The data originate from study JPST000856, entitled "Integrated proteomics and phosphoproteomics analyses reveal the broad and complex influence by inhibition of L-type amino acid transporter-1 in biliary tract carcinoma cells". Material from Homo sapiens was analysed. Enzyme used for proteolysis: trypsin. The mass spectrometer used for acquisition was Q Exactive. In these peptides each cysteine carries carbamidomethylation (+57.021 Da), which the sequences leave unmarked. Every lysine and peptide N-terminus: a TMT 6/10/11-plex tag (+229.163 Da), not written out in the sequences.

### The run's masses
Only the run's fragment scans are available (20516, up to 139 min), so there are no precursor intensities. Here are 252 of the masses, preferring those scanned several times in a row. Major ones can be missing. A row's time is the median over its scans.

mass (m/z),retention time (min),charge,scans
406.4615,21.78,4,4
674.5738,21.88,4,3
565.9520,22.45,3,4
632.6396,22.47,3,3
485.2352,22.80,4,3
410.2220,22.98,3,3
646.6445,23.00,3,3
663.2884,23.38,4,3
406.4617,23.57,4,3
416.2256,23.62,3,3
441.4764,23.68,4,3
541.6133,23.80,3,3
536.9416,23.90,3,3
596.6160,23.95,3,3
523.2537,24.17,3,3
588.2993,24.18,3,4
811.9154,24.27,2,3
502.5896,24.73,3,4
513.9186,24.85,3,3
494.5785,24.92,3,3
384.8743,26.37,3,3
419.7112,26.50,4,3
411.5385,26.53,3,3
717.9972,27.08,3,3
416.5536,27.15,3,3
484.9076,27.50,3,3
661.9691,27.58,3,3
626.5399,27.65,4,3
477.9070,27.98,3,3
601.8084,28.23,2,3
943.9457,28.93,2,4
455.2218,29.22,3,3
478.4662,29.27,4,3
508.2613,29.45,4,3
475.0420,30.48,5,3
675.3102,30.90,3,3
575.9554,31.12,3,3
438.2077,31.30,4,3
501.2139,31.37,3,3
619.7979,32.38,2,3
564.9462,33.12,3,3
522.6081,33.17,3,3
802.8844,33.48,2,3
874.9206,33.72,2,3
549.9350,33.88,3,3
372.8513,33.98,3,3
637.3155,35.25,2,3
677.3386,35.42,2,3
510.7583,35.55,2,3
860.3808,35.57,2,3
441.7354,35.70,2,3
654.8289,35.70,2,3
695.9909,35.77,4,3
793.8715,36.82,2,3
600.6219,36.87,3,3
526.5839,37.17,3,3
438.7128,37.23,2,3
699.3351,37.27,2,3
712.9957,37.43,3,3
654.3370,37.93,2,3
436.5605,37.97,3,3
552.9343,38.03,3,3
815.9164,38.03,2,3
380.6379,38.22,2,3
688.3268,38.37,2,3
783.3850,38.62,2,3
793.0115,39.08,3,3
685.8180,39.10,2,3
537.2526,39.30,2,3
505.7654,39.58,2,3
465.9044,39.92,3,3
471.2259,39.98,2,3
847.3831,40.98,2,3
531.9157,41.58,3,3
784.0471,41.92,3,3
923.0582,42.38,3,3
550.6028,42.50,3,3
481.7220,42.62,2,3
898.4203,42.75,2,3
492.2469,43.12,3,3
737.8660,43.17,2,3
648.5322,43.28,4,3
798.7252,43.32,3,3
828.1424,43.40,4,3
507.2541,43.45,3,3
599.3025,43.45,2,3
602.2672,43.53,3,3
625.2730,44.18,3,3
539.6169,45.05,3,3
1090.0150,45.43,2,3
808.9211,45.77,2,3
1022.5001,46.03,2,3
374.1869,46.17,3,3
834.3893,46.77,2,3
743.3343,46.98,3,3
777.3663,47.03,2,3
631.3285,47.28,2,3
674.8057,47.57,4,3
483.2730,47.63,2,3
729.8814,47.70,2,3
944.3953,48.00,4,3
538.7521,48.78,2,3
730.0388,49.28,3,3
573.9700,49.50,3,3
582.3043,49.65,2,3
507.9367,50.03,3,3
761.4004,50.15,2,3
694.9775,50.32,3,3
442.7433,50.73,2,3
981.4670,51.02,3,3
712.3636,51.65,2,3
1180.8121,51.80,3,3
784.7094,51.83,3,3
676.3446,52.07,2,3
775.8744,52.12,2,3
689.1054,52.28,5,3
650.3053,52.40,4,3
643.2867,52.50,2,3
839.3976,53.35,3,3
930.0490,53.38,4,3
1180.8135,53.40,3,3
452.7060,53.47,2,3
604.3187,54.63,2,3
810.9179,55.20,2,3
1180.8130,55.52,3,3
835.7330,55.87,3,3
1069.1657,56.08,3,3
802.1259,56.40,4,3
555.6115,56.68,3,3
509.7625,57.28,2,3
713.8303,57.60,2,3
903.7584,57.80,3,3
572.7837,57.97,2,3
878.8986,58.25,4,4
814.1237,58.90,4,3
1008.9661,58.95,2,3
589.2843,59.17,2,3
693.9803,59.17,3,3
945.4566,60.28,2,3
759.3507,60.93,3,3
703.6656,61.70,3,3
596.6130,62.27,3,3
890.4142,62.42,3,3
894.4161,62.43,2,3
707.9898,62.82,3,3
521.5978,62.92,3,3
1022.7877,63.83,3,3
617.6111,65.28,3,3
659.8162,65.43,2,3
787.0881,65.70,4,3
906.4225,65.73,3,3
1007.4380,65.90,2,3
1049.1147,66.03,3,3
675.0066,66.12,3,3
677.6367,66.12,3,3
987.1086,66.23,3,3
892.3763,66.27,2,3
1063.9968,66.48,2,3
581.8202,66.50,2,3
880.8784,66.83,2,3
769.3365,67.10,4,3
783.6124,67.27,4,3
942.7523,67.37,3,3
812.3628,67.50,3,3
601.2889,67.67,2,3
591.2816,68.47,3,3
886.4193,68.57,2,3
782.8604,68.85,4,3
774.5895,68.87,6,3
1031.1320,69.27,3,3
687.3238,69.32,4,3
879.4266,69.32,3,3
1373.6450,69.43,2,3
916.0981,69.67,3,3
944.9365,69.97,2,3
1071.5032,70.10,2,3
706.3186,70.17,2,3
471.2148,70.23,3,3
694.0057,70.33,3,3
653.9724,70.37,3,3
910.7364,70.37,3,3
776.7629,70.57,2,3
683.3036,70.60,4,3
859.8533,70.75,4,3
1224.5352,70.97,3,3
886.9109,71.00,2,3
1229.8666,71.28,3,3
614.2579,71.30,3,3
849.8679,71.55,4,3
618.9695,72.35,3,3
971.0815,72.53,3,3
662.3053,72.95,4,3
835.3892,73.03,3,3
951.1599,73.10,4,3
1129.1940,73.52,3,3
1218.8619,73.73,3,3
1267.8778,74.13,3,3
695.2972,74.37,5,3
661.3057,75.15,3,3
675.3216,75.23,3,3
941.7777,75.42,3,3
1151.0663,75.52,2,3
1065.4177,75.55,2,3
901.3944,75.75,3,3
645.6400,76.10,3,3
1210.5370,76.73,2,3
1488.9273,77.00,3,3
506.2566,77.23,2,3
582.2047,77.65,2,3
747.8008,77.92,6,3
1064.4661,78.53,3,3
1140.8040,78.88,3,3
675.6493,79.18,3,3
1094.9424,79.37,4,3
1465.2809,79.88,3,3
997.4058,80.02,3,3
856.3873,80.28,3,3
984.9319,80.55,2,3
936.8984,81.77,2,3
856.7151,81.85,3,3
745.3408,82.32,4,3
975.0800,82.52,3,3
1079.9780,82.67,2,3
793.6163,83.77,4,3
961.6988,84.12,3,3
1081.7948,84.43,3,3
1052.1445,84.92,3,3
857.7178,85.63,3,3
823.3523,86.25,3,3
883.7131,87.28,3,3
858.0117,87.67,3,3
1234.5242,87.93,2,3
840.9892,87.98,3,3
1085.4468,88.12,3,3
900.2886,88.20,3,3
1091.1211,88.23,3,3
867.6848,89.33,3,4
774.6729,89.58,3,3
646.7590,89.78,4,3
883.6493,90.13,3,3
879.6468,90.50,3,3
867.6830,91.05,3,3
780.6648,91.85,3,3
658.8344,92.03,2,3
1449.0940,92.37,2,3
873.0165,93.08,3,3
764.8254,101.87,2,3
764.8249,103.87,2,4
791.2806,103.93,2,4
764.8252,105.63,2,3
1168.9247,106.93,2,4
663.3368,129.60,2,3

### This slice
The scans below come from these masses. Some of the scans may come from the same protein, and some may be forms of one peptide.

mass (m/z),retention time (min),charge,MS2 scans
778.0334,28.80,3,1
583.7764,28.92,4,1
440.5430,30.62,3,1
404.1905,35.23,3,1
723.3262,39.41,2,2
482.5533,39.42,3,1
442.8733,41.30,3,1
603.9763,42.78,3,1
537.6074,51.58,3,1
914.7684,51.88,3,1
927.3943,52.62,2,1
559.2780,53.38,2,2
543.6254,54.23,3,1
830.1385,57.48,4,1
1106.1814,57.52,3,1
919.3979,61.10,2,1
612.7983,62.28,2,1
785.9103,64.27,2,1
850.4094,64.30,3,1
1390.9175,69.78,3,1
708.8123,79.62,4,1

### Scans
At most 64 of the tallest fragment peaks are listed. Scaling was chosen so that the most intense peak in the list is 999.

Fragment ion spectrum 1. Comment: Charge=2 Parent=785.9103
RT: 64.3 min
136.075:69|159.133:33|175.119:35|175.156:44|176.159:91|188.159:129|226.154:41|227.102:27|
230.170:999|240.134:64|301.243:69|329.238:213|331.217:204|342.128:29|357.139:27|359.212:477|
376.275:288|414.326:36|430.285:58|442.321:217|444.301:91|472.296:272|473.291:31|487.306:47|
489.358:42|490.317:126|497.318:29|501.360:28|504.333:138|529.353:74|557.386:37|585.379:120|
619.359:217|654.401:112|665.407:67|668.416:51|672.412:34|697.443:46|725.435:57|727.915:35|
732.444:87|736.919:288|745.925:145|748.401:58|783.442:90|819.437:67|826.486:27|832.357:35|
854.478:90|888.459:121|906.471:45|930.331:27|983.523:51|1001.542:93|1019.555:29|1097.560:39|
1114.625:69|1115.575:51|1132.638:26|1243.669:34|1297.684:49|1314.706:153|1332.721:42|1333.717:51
Match: ELLS[Phospho]AEENK
Reliability: 99%
Protein: SAFB-like transcription modulator (SLTM, Q9NWH9)
Peak assignments: 230.170 whole tag, 359.212 b1, 376.275 y1, 736.919 precursor-H3PO4++, 472.296 b2, 619.359 y3, 331.217 a1, 490.317 y2, 888.459 y6-H3PO4, 585.379 b3, 654.401 b4-H3PO4, 1001.542 y7-H3PO4, 444.301 a2, 854.478 b6-H3PO4, 1114.625 y8-H3PO4, 819.437 y5, 748.401 y4, 725.435 b5-H3PO4, 983.523 b7-H3PO4, 1097.560 b8-H3PO4, 557.386 a3, 473.291 y2-NH3

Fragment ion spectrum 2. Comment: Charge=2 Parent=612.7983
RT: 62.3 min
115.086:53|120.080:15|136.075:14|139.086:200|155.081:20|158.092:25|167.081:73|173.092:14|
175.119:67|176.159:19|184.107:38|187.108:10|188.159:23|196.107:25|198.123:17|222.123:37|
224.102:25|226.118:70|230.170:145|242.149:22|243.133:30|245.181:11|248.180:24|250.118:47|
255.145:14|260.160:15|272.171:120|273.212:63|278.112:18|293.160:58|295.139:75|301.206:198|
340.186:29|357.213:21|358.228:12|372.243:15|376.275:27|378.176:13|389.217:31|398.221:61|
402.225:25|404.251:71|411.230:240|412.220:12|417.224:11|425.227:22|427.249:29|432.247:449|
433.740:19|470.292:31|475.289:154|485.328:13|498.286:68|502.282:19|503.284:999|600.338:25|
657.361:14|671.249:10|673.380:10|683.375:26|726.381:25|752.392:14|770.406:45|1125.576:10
Match: AMAPTS[Phospho]PQI
Reliability: 85%
Competing matches: AMAPT[Phospho]SPQI [10%]
Positional isomers that this scan does not fully resolve.
Protein: Large ribosomal subunit protein bL9m (MRPL9, Q9BYD2)
Peak assignments under the best match: 503.284 b3, 432.247 b2, 301.206 b1, 475.289 a3, 230.170 whole tag, 404.251 a2, 226.118 internal-PQ, 273.212 a1, 770.406 b6-H3PO4, 243.133 y2-NH3, 340.186 y3-NH3, 683.375 b5-H2O, 600.338 b4, 242.149 y2-H2O, 357.213 y3, 198.123 internal-PQ-CO, 260.160 y2

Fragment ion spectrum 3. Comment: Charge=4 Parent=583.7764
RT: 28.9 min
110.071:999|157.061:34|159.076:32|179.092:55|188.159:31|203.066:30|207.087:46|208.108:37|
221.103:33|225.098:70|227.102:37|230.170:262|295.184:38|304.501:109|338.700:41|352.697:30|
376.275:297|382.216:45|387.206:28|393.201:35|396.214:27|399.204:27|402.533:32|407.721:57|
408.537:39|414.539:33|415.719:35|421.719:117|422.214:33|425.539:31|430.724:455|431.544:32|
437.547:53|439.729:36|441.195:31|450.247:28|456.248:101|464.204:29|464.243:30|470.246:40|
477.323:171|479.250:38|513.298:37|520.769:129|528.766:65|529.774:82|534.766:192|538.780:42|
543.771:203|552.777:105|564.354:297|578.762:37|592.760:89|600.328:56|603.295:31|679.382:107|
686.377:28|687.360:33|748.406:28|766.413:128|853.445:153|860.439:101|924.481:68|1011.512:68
Match: RGSSSSS[Phospho]PEHSASSDSTK
Reliability: 90%
Competing matches: RGSSSS[Phospho]SPEHSASSDSTK [10%]
Positional isomers that this scan does not fully resolve.
Protein: Ubiquitin carboxyl-terminal hydrolase 36 (USP36, Q9P275)
Peak assignments under the best match: 110.071 imm H, 430.724 b7-H3PO4++, 376.275 y1, 564.354 y3, 230.170 whole tag, 543.771 b9-H3PO4++, 477.323 y2, 853.445 y6, 766.413 y5, 679.382 y4, 860.439 b7-H3PO4, 592.760 b9++, 225.098 internal-HS, 924.481 y7, 1011.512 y8, 600.328 b4-NH3, 207.087 internal-HS-H2O, 479.250 b8-H3PO4++, 513.298 b3-NH3, 227.102 internal-PE, 687.360 b5-NH3, 159.076 internal-SA, 441.195 b10+++, 352.697 b5++, 203.066 internal-SD, 387.206 b6-H2O++, 748.406 y5-H2O, 686.377 b5-H2O, 396.214 b6++

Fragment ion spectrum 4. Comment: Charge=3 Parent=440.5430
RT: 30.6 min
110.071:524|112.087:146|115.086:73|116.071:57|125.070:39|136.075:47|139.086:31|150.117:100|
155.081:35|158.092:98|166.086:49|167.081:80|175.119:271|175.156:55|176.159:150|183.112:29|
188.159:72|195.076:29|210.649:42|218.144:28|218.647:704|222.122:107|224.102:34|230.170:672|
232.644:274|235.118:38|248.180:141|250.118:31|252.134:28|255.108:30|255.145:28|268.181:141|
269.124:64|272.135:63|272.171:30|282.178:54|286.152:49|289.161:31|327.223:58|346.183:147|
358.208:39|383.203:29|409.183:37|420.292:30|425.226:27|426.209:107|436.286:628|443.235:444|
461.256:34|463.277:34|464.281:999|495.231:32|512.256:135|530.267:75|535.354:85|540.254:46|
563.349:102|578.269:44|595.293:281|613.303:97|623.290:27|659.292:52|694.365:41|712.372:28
Match: PHVM[Oxidation]S[Phospho]PGNR
Reliability: 99%
Protein: Atrophin-1 (ATN1, P54259)
Peak assignments: 464.281 b2, 230.170 whole tag, 436.286 a2, 110.071 imm H, 443.235 y4, 232.644 b2++, 175.119 y1, 346.183 y3, 112.087 imm R-NH3, 512.256 y5-H3PO4, 222.122 y4++, 426.209 y4-NH3, 563.349 b3, 158.092 y1-NH3, 535.354 a3, 269.124 internal-PGN, 272.135 y2-NH3, 327.223 b1, 282.178 b3++, 659.292 y6-H3PO4, 155.081 internal-PG, 289.161 y2, 425.226 y4-H2O

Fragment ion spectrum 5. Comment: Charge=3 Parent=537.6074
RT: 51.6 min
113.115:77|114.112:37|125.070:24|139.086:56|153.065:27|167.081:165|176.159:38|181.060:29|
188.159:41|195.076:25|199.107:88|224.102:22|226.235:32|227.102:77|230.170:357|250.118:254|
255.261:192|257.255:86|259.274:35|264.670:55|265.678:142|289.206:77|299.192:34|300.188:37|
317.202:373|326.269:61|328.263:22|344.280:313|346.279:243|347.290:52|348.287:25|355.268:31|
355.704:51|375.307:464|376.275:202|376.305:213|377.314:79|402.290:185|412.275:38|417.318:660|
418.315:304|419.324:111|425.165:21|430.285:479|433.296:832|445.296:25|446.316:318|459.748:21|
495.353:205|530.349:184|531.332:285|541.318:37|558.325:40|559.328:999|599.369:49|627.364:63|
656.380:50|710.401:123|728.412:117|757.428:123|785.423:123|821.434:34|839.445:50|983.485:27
Match: SLEPEES[Phospho]PGK
Reliability: 99%
Protein: PHD finger protein 20 (PHF20, Q9BVI0)
Peak assignments: 559.328 b3, 433.296 y2, 430.285 b2, 317.202 b1, 230.170 whole tag, 531.332 a3, 376.275 y1, 402.290 a2, 530.349 y3, 265.678 y3++, 757.428 a5, 785.423 b5, 728.412 y5-H3PO4, 199.107 internal-EP-CO, 227.102 internal-EP, 289.206 a1, 656.380 b4, 599.369 y4-H3PO4, 412.275 b2-H2O, 541.318 b3-H2O, 300.188 y4-H3PO4++, 983.485 b7-H3PO4

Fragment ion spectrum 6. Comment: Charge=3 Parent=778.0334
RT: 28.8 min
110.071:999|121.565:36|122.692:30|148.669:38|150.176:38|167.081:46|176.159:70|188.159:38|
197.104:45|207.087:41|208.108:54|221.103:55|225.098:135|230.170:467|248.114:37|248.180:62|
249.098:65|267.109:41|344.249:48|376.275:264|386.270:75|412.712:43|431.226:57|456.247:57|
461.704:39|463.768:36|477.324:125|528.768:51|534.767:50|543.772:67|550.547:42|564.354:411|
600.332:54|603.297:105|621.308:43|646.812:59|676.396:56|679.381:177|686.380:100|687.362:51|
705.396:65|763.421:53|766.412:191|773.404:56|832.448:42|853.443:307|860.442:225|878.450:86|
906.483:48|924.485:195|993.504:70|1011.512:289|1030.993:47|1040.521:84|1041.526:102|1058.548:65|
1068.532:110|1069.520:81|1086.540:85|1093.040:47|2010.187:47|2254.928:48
Match: RGSSSSS[Phospho]PEHSASSDSTK
Reliability: 50%
Competing matches: RGSSSS[Phospho]SPEHSASSDSTK [25%]; RGSSSSSPEHS[Phospho]ASSDSTK [15%]; RGSSS[Phospho]SSPEHSASSDSTK [5%]
Positional isomers that this scan does not fully resolve.
Protein: Ubiquitin carboxyl-terminal hydrolase 36 (USP36, Q9P275)
Peak assignments under the best match: 110.071 imm H, 230.170 whole tag, 564.354 y3, 853.443 y6, 1011.512 y8, 376.275 y1, 860.442 b7-H3PO4, 924.485 y7, 766.412 y5, 679.381 y4, 225.098 internal-HS, 477.324 y2, 686.380 b5-H2O, 1086.540 b9-H3PO4, 386.270 b1, 993.504 y8-H2O, 543.772 b9-H3PO4++, 249.098 internal-EH-H2O, 773.404 b6-H2O, 600.332 b4-NH3, 687.362 b5-NH3, 197.104 internal-HS-CO, 267.109 internal-EH, 207.087 internal-HS-H2O

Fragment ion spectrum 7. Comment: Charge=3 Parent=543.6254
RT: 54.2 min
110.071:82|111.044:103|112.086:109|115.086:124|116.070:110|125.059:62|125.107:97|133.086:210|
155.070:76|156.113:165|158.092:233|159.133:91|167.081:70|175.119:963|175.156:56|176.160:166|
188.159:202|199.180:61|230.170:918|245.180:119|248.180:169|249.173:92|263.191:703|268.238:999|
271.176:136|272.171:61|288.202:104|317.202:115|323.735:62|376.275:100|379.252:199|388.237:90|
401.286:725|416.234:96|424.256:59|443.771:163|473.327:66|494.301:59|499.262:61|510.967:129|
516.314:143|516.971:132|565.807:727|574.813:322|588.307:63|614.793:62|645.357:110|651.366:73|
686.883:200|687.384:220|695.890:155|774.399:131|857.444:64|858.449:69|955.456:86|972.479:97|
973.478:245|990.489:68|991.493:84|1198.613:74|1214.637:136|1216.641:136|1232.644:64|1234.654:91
Match: SKT[Phospho]EEDILR
Reliability: 98%
Protein: AP-1 complex-associated regulatory protein (AP1AR, Q63HQ0)
Peak assignments: 175.119 y1, 230.170 whole tag, 565.807 b6-H3PO4++, 401.286 y3, 158.092 y1-NH3, 379.252 b3-H3PO4++, 443.771 b4-H3PO4++, 516.314 y4, 271.176 y2-NH3, 774.399 y6, 510.967 precursor-H3PO4+++, 317.202 b1, 645.357 y5, 112.086 imm R-NH3, 288.202 y2, 614.793 b6++

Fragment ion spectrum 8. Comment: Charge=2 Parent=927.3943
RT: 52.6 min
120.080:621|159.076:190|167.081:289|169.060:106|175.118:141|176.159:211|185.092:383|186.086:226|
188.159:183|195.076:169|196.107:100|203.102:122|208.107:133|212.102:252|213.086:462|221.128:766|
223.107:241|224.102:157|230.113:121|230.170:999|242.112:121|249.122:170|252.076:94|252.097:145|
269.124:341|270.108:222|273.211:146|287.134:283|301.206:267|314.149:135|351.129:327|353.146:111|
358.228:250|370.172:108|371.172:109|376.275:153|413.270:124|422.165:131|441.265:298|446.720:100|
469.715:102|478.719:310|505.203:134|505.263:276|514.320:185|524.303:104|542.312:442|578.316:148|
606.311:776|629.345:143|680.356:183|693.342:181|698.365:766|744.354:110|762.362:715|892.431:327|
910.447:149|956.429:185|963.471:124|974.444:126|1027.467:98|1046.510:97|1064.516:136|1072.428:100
Match: AGM[Oxidation]TSS[Phospho]PDATTGQTFG
Reliability: 98%
Protein: Zinc finger protein 148 (ZNF148, Q9UQR1)
Peak assignments: 230.170 whole tag, 606.311 b4, 762.362 b6-H3PO4, 120.080 imm F, 542.312 b4-CH4SO, 269.124 internal-TGQ-H2O, 441.265 b3-CH4SO, 287.134 internal-TGQ, 505.263 b3, 301.206 b1, 358.228 b2, 223.107 y2, 693.342 b5, 578.316 a4, 273.211 a1, 629.345 b5-CH4SO, 974.444 b8-H3PO4, 1072.428 b8

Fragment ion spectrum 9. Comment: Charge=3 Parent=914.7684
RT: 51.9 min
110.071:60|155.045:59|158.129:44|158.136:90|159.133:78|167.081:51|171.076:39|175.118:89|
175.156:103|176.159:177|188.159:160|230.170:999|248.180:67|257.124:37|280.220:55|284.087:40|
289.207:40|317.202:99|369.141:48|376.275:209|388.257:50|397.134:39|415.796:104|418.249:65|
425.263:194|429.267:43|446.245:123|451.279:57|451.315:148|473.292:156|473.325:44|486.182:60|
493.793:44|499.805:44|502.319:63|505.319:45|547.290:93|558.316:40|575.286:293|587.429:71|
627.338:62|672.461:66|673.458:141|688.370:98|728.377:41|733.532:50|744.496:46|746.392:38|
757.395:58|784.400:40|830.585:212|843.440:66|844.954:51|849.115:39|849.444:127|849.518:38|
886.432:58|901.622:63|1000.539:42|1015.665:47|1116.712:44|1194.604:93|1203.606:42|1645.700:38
Match: SEEIS[Phospho]ESES[Phospho]EETNAPKK as its M+1 isotope
Reliability: 45%
Competing matches: SEEIS[Phospho]ES[Phospho]ESEETNAPKK as its M+1 isotope [45%]; SEEISES[Phospho]ES[Phospho]EETNAPKK as its M+1 isotope [10%]
Positional isomers that this scan does not fully resolve.
Protein: Atrophin-1 (ATN1, P54259)
Peak assignments under the best match: 230.170 whole tag, 575.286 b3, 830.585 y3, 376.275 y1, 451.315 y4++, 446.245 b2, 415.796 y3++, 317.202 b1, 688.370 b4, 547.290 a3, 418.249 a2, 901.622 y4, 757.395 b5-H3PO4, 886.432 b6-H3PO4, 733.532 y2, 1015.665 y5, 1116.712 y6, 289.207 a1

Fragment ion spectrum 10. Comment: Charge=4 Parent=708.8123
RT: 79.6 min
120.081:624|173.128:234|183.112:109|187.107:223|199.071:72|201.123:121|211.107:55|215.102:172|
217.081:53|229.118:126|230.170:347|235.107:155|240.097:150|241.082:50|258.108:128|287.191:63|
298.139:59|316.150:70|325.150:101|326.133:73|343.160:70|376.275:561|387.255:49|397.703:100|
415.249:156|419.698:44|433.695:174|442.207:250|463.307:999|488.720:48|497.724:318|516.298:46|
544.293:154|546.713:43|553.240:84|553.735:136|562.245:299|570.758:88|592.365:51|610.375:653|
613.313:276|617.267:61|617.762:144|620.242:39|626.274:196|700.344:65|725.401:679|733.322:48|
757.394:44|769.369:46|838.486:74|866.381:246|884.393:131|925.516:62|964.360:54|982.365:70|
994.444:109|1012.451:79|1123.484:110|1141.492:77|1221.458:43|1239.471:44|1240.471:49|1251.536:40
Match: GQES[Phospho]SS[Phospho]DQEQVDVESIDFSK
Reliability: 70%
Competing matches: GQESS[Phospho]S[Phospho]DQEQVDVESIDFSK [20%]; GQES[Phospho]S[Phospho]SDQEQVDVESIDFSK [5%]
Positional isomers that this scan does not fully resolve.
Protein: Chromosome alignment-maintaining phosphoprotein 1 (CHAMP1, Q96JM3)
Peak assignments under the best match: 463.307 y2, 725.401 y4, 610.375 y3, 120.081 imm F, 376.275 y1, 230.170 whole tag, 613.313 b4-H3PO4, 173.128 internal-SI-CO, 187.107 internal-VD-CO, 215.102 internal-VD, 415.249 b2, 235.107 internal-FS, 544.293 b3, 240.097 internal-QE-H2O, 258.108 internal-QE, 229.118 internal-VE, 201.123 internal-SI, 183.112 internal-SI-H2O, 838.486 y5, 199.071 internal-ES-H2O, 343.160 internal-QVD, 316.150 internal-VES, 982.365 b7-H3PO4, 700.344 b5-H3PO4, 287.191 b1, 925.516 y6, 298.139 internal-VES-H2O, 211.107 internal-VE-H2O, 217.081 internal-ES, 592.365 y3-H2O, 387.255 a2, 1240.471 b9-H3PO4 isotope, 516.298 a3, 1239.471 b9-H3PO4

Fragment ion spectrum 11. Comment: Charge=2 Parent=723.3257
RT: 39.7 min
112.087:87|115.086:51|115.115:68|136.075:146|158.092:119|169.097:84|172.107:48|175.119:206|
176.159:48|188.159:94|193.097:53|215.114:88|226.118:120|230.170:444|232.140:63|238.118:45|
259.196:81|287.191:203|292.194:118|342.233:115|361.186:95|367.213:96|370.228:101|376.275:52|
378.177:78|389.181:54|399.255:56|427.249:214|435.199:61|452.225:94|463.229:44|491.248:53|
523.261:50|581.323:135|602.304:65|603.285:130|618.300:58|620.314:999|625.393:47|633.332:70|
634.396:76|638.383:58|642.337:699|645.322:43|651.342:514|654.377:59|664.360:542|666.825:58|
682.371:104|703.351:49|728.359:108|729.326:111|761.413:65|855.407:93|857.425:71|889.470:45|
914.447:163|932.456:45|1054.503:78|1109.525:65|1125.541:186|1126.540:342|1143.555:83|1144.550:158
Match: GM[Oxidation]GPGT[Phospho]PAGYGR
Reliability: 99%
Protein: Splicing factor, proline- and glutamine-rich (SFPQ, P23246)
Peak assignments: 620.314 y6, 230.170 whole tag, 427.249 b3-CH4SO, 175.119 y1, 287.191 b1, 914.447 y10-H3PO4, 136.075 imm Y, 581.323 b5-CH4SO, 603.285 y6-NH3, 226.118 internal-PAG, 158.092 y1-NH3, 728.359 b6-H3PO4, 370.228 b2-CH4SO, 452.225 y4, 215.114 y2-NH3, 112.087 imm R-NH3, 259.196 a1, 378.177 y3-NH3, 857.425 y9-H3PO4, 232.140 y2, 435.199 y4-NH3, 389.181 internal-PAGY, 491.248 b3, 523.261 y5, 703.351 y7-H3PO4, 645.322 b5

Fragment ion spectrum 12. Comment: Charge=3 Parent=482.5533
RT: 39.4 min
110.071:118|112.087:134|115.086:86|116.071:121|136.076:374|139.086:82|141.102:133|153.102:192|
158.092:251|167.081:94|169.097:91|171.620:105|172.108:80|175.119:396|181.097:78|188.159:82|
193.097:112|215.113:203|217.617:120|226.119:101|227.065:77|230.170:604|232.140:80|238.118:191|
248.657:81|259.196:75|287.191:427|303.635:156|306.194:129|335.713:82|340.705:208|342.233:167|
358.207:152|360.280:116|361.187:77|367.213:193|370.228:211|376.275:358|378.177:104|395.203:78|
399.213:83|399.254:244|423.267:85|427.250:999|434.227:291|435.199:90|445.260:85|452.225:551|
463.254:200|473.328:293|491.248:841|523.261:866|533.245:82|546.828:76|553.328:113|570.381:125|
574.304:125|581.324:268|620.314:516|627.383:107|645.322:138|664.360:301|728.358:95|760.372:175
Same neutral mass as scan 11, in a different charge state and at about the same time. Recurring here: that scan's b1, b3, b5, y1, y2, y4, y5 and y6.
Match: GM[Oxidation]GPGT[Phospho]PAGYGR
Reliability: 99%
Protein: Splicing factor, proline- and glutamine-rich (SFPQ, P23246)
Peak assignments: 427.250 b3-CH4SO, 523.261 y5, 491.248 b3, 230.170 whole tag, 452.225 y4, 620.314 y6, 287.191 b1, 175.119 y1, 136.076 imm Y, 434.227 b2, 581.324 b5-CH4SO, 158.092 y1-NH3, 370.228 b2-CH4SO, 215.113 y2-NH3, 463.254 a3, 760.372 y8-H3PO4, 645.322 b5, 112.087 imm R-NH3, 141.102 internal-PA-CO, 378.177 y3-NH3, 226.119 internal-PAG, 728.358 b6-H3PO4, 169.097 internal-PA, 435.199 y4-NH3, 232.140 y2, 395.203 y3, 259.196 a1

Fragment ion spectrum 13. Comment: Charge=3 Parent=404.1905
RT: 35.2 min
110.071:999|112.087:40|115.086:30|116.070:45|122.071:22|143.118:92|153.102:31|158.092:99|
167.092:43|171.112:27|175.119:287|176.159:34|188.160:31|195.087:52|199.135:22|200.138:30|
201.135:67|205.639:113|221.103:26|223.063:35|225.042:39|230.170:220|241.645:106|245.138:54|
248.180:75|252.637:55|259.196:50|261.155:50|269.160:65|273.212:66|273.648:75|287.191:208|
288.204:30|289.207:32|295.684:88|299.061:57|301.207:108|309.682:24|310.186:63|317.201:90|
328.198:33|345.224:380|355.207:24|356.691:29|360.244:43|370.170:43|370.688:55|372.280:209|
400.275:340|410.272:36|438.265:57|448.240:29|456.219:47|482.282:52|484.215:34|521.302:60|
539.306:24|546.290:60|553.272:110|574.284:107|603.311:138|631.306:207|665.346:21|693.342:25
Match: SMS[Phospho]GGHGLR
Reliability: 98%
Protein: Tuberin (TSC2, P49815)
Peak assignments: 110.071 imm H, 345.224 y3, 175.119 y1, 230.170 whole tag, 631.306 b5-H3PO4, 574.284 b4-H3PO4, 241.645 y4++, 158.092 y1-NH3, 143.118 internal-GL-CO, 317.201 b1, 482.282 y4, 195.087 internal-GH, 167.092 internal-GH-CO, 112.087 imm R-NH3, 328.198 y3-NH3, 289.207 a1, 288.204 y2, 448.240 b2, 171.112 internal-GL, 539.306 y5, 665.346 y7-H3PO4

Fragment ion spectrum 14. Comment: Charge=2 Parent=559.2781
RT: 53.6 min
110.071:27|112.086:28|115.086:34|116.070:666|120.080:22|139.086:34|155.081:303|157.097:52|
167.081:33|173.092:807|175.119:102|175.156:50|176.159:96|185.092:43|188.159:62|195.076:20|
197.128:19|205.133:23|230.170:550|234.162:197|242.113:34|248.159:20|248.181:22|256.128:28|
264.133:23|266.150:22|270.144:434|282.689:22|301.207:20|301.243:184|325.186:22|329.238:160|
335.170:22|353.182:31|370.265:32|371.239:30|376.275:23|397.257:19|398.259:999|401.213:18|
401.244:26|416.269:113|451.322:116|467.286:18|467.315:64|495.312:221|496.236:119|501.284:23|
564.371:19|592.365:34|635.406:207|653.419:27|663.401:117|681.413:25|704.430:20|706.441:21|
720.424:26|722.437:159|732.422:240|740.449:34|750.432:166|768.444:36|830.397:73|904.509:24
Match: VS[Phospho]PPASPGP
Reliability: 98%
Protein: Cyanocobalamin reductase / alkylcobalamin dealkylase (MMACHC, Q9Y4U1)
Peak assignments: 398.259 b2-H3PO4, 173.092 y2, 116.070 y1, 230.170 whole tag, 270.144 y3, 155.081 y2-H2O, 495.312 b3-H3PO4, 301.243 a1, 750.432 b6-H3PO4, 329.238 b1, 496.236 b2, 663.401 b5-H3PO4, 830.397 b6-H2O, 157.097 internal-SP-CO, 185.092 internal-SP, 242.113 internal-SPG, 592.365 b4-H3PO4, 167.081 internal-SP-H2O, 353.182 internal-PPAS, 256.128 internal-PAS, 904.509 b8-H3PO4, 266.150 internal-PPA

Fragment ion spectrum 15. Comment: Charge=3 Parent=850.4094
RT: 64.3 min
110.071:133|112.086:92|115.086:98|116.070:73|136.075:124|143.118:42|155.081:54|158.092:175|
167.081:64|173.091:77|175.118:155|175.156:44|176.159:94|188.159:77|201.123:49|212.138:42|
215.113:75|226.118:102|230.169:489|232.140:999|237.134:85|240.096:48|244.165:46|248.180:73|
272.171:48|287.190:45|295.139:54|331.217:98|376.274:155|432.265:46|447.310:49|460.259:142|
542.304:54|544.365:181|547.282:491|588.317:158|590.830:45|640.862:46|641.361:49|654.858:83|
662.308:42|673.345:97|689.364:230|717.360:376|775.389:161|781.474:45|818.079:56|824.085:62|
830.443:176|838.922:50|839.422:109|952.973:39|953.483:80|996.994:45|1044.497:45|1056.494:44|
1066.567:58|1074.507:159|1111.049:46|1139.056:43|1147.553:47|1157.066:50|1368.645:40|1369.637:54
Match: TEQELPRPQS[Phospho]PSDLDSLDGR
Reliability: 99%
Protein: Atrophin-1 (ATN1, P54259)
Peak assignments: 232.140 y2, 547.282 y5, 230.169 whole tag, 717.360 b4, 689.364 b10-H3PO4++, 830.443 b5, 158.092 y1-NH3, 775.389 y7, 1074.507 y10, 588.317 b3, 175.118 y1, 460.259 b2, 226.118 internal-PQ, 331.217 b1, 112.086 imm R-NH3, 654.858 b9++, 215.113 y2-NH3, 1066.567 b7-NH3, 542.304 b7++, 1369.637 y13-H3PO4 isotope, 838.922 b13-H3PO4++, 201.123 internal-SL, 432.265 a2, 590.830 b8++, 1056.494 y10-H2O, 1139.056 b19-H3PO4++, 662.308 y6, 1368.645 y13-H3PO4, 952.973 b15-H3PO4++

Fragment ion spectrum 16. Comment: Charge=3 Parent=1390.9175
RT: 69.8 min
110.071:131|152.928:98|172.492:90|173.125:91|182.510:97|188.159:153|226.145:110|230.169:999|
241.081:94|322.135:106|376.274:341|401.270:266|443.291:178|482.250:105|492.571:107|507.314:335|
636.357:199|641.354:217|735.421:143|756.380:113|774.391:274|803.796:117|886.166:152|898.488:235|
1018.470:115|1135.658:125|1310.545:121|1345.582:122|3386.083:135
Match: GRESDEDT[Phospho]EDAS[Phospho]ET[Phospho]DLAKHDEEDYVEMK
Reliability: 80%
Competing matches: anything else [20%]
Protein: Sin3 histone deacetylase corepressor complex component SDS3 (SUDS3, Q9H7L9), if the peptide is right
Peak assignments: 230.169 whole tag, 376.274 y1, 507.314 y2, 774.391 b5, 898.488 y5, 641.354 b4-H2O, 636.357 y3, 443.291 b2, 735.421 y4, 110.071 imm H, 1018.470 b7, 756.380 b5-H2O

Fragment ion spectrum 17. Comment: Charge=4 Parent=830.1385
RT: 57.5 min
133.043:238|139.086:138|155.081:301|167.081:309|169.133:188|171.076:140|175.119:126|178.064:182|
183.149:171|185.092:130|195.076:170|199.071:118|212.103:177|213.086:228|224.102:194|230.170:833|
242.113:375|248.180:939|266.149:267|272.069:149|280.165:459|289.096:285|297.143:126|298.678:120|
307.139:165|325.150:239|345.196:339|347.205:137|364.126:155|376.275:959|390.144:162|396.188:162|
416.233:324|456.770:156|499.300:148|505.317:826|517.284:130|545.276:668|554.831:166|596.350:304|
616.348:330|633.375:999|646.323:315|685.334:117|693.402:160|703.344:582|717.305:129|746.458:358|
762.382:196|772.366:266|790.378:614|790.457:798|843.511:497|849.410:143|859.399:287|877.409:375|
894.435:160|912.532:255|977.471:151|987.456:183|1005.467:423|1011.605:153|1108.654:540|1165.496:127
Match: DAETGSSQCQTPGSTASSEPVS[Phospho]PLQEK as its M+1 isotope
Reliability: 99%
Protein: Rho GTPase-activating protein 32 (ARHGAP32, A7KAX9)
Peak assignments: 633.375 y3, 376.275 y1, 230.170 whole tag, 505.317 y2, 545.276 b3, 790.378 b6, 703.344 b5, 1108.654 y8-H3PO4, 843.511 y5, 1005.467 b8, 877.409 b7, 242.113 internal-PGS, 746.458 y4, 345.196 b1, 616.348 y3-NH3, 416.233 b2, 646.323 b4, 155.081 internal-PG, 859.399 b7-H2O, 289.096 internal-QC, 772.366 b6-H2O, 912.532 y6-H3PO4, 133.043 imm C(cam), 762.382 a6, 224.102 internal-PGS-H2O, 987.456 b8-H2O, 554.831 y8-H3PO4++, 390.144 internal-CQT, 456.770 y6-H3PO4++, 364.126 internal-PVS[Phospho], 1011.605 y7-H3PO4, 977.471 a8, 849.410 a7, 517.284 a3, 1165.496 b9, 685.334 b5-H2O

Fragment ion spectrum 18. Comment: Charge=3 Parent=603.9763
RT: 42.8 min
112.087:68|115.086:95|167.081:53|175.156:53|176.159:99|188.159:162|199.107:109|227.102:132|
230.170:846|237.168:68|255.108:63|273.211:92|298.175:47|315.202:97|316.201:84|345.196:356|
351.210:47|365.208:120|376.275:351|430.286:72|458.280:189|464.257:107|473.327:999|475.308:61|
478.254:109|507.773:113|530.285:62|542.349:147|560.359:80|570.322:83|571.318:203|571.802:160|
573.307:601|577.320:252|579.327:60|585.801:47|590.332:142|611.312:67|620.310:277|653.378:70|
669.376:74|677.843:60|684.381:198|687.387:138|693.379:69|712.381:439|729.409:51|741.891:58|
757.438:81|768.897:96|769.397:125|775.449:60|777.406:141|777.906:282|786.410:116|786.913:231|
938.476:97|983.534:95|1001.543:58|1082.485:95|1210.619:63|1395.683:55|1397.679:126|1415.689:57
Match: DLDRPESQS[Phospho]PK
Reliability: 90%
Competing matches: DLDRPES[Phospho]QSPK [5%]
Positional isomers that this scan does not fully resolve.
Protein: General transcription factor 3C polypeptide 2 (GTF3C2, Q8WUA4)
Peak assignments under the best match: 473.327 y2, 230.170 whole tag, 573.307 b3, 712.381 b4-NH3, 345.196 b1, 376.275 y1, 620.310 b9-H3PO4++, 571.318 precursor-H3PO4+++, 684.381 y10-H3PO4++, 458.280 b2, 542.349 y3-H3PO4, 227.102 internal-PE, 365.208 b4++, 478.254 b6++, 199.107 internal-PE-CO, 938.476 b6-NH3, 983.534 y7-H3PO4, 570.322 y8-H3PO4++, 757.438 y5-H3PO4, 430.286 a2, 112.087 imm R-NH3, 237.168 y2++, 729.409 b4, 585.801 b8++

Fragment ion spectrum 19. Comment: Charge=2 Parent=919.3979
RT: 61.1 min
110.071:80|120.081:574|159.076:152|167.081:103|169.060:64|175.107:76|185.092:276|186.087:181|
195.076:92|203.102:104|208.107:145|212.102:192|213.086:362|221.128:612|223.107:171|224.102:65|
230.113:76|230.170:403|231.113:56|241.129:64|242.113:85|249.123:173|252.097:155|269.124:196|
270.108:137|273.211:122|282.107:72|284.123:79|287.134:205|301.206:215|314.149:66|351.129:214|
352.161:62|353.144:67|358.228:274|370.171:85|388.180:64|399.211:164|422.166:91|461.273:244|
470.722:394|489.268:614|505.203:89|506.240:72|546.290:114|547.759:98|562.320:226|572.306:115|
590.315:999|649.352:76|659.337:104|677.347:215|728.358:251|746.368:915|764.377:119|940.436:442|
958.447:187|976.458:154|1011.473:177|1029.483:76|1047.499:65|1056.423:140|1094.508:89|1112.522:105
Against scan 8, the neutral mass is about 15.99 Da lighter. The peaks in common include scan 8's b1, b2 and y2. Moved by the same mass: that scan's b3 to 489.268, b4 to 590.315, b5 to 677.347.
Match: AGMTSSPDAT[Phospho]TGQTFG
Reliability: 60%
Competing matches: AGMTSSPDATT[Phospho]GQTFG [20%]; AGMTSS[Phospho]PDATTGQTFG [15%]
Positional isomers that this scan does not fully resolve.
Protein: Zinc finger protein 148 (ZNF148, Q9UQR1)
Peak assignments under the best match: 590.315 b4, 746.368 b6-H2O, 489.268 b3, 221.128 internal-TF-CO, 120.081 imm F, 230.170 whole tag, 213.086 internal-PD, 185.092 internal-SP, 358.228 b2, 461.273 a3, 562.320 a4, 301.206 b1, 677.347 b5, 287.134 internal-TGQ, 269.124 internal-TGQ-H2O, 212.102 internal-QT-H2O, 958.447 b8-H2O, 186.087 internal-GQ, 249.123 internal-TF, 223.107 y2, 976.458 b8, 159.076 internal-TG, 273.211 a1, 764.377 b6, 572.306 b4-H2O, 659.337 b5-H2O, 167.081 internal-SP-H2O, 284.123 internal-PDA, 1029.483 b9-H2O, 230.113 internal-QT, 649.352 a5, 1047.499 b9, 388.180 internal-TGQT, 231.113 internal-TF-H2O

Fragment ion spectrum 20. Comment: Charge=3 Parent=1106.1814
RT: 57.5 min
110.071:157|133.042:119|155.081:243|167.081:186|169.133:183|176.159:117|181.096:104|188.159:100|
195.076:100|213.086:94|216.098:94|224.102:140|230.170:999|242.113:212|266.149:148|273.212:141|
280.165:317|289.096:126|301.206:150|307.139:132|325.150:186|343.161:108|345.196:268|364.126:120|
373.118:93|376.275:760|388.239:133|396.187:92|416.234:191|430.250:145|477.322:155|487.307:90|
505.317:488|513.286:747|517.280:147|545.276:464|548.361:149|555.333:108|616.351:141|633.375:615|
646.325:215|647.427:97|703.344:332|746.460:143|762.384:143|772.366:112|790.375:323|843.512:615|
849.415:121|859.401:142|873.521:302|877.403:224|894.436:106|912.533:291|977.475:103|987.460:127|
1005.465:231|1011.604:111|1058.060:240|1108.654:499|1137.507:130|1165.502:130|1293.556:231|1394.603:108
Match: DAETGSSQCQTPGSTASSEPVS[Phospho]PLQEK
Reliability: 99%
Protein: Rho GTPase-activating protein 32 (ARHGAP32, A7KAX9)
Peak assignments: 230.170 whole tag, 376.275 y1, 633.375 y3, 843.512 y5, 1108.654 y8-H3PO4, 505.317 y2, 545.276 b3, 703.344 b5, 790.375 b6, 912.533 y6-H3PO4, 345.196 b1, 155.081 internal-PG, 1005.465 b8, 1293.556 b10, 877.403 b7, 646.325 b4, 242.113 internal-PGS, 416.234 b2, 517.280 a3, 762.384 a6, 746.460 y4, 859.401 b7-H2O, 616.351 y3-NH3, 224.102 internal-PGS-H2O, 388.239 a2, 1165.502 b9, 1137.507 a9, 987.460 b8-H2O, 289.096 internal-QC, 849.415 a7, 364.126 internal-PVS[Phospho], 133.042 imm C(cam), 772.366 b6-H2O, 1011.604 y7-H3PO4, 343.161 internal-TPGS, 1394.603 b11, 977.475 a8, 216.098 internal-SQ, 487.307 y2-H2O

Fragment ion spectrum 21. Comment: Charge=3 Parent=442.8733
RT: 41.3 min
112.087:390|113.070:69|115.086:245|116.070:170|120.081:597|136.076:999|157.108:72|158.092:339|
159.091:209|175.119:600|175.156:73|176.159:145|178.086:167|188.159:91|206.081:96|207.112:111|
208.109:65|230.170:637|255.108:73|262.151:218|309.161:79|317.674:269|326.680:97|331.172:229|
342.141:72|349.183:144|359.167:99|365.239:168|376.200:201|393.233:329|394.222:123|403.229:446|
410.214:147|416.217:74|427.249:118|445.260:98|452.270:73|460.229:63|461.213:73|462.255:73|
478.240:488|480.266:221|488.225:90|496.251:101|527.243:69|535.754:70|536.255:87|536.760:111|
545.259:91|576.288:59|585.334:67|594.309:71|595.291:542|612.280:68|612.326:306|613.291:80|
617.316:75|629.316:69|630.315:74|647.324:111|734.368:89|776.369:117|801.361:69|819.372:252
Match: YSDRFS[Phospho]SR
Reliability: 80%
Competing matches: YSDRFSS[Phospho]R [20%]
Positional isomers that this scan does not fully resolve.
Protein: Serine/arginine-rich splicing factor 5 (SRSF5, Q13243)
Peak assignments under the best match: 136.076 imm Y, 230.170 whole tag, 175.119 y1, 120.081 imm F, 595.291 b3, 478.240 y4-H3PO4, 112.087 imm R-NH3, 158.092 y1-NH3, 393.233 b1, 317.674 y5-H3PO4++, 331.172 y3-H3PO4, 480.266 b2, 262.151 y2, 376.200 b4++, 365.239 a1, 410.214 precursor-H3PO4+++, 359.167 internal-SDR, 734.368 b4-NH3, 452.270 a2, 462.255 b2-H2O, 157.108 y1-H2O

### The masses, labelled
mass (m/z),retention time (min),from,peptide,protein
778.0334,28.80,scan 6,RGSSSSS[Phospho]PEHSASSDSTK (site uncertain),USP36
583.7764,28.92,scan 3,RGSSSSS[Phospho]PEHSASSDSTK (site uncertain),USP36
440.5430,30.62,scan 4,PHVM[Oxidation]S[Phospho]PGNR,ATN1
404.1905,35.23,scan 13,SMS[Phospho]GGHGLR,TSC2
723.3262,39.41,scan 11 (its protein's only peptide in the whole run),GM[Oxidation]GPGT[Phospho]PAGYGR,SFPQ (rests on one peptide)
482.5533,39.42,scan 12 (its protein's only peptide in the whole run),GM[Oxidation]GPGT[Phospho]PAGYGR,SFPQ (rests on one peptide)
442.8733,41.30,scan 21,YSDRFS[Phospho]SR (site uncertain),SRSF5
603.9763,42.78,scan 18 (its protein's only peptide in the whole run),DLDRPESQS[Phospho]PK (site uncertain),GTF3C2 (rests on one peptide)
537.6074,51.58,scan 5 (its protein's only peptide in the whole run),SLEPEES[Phospho]PGK,PHF20 (rests on one peptide)
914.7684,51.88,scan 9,SEEIS[Phospho]ESES[Phospho]EETNAPKK as its M+1 isotope (site uncertain),ATN1
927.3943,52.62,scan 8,AGM[Oxidation]TSS[Phospho]PDATTGQTFG,ZNF148
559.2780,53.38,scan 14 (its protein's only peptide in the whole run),VS[Phospho]PPASPGP,MMACHC (rests on one peptide)
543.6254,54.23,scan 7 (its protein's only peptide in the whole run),SKT[Phospho]EEDILR,AP1AR (rests on one peptide)
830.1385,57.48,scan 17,DAETGSSQCQTPGSTASSEPVS[Phospho]PLQEK as its M+1 isotope,ARHGAP32
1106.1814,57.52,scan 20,DAETGSSQCQTPGSTASSEPVS[Phospho]PLQEK,ARHGAP32
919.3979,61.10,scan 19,AGMTSSPDAT[Phospho]TGQTFG (site uncertain),ZNF148
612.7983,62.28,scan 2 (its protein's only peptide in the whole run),AMAPTS[Phospho]PQI (site uncertain),MRPL9 (rests on one peptide)
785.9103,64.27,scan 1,ELLS[Phospho]AEENK,SLTM
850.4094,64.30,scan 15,TEQELPRPQS[Phospho]PSDLDSLDGR,ATN1
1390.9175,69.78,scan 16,GRESDEDT[Phospho]EDAS[Phospho]ET[Phospho]DLAKHDEEDYVEMK (uncertain),"SUDS3, if the peptide is right"
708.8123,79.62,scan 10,GQES[Phospho]SS[Phospho]DQEQVDVESIDFSK (site uncertain),CHAMP1

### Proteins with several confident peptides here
- Scans 4, 9 and 15: 3 peptides of Atrophin-1 (ATN1, P54259). These scans cover residues 73-89, 92-111 and 892-900 of its 1190 residues.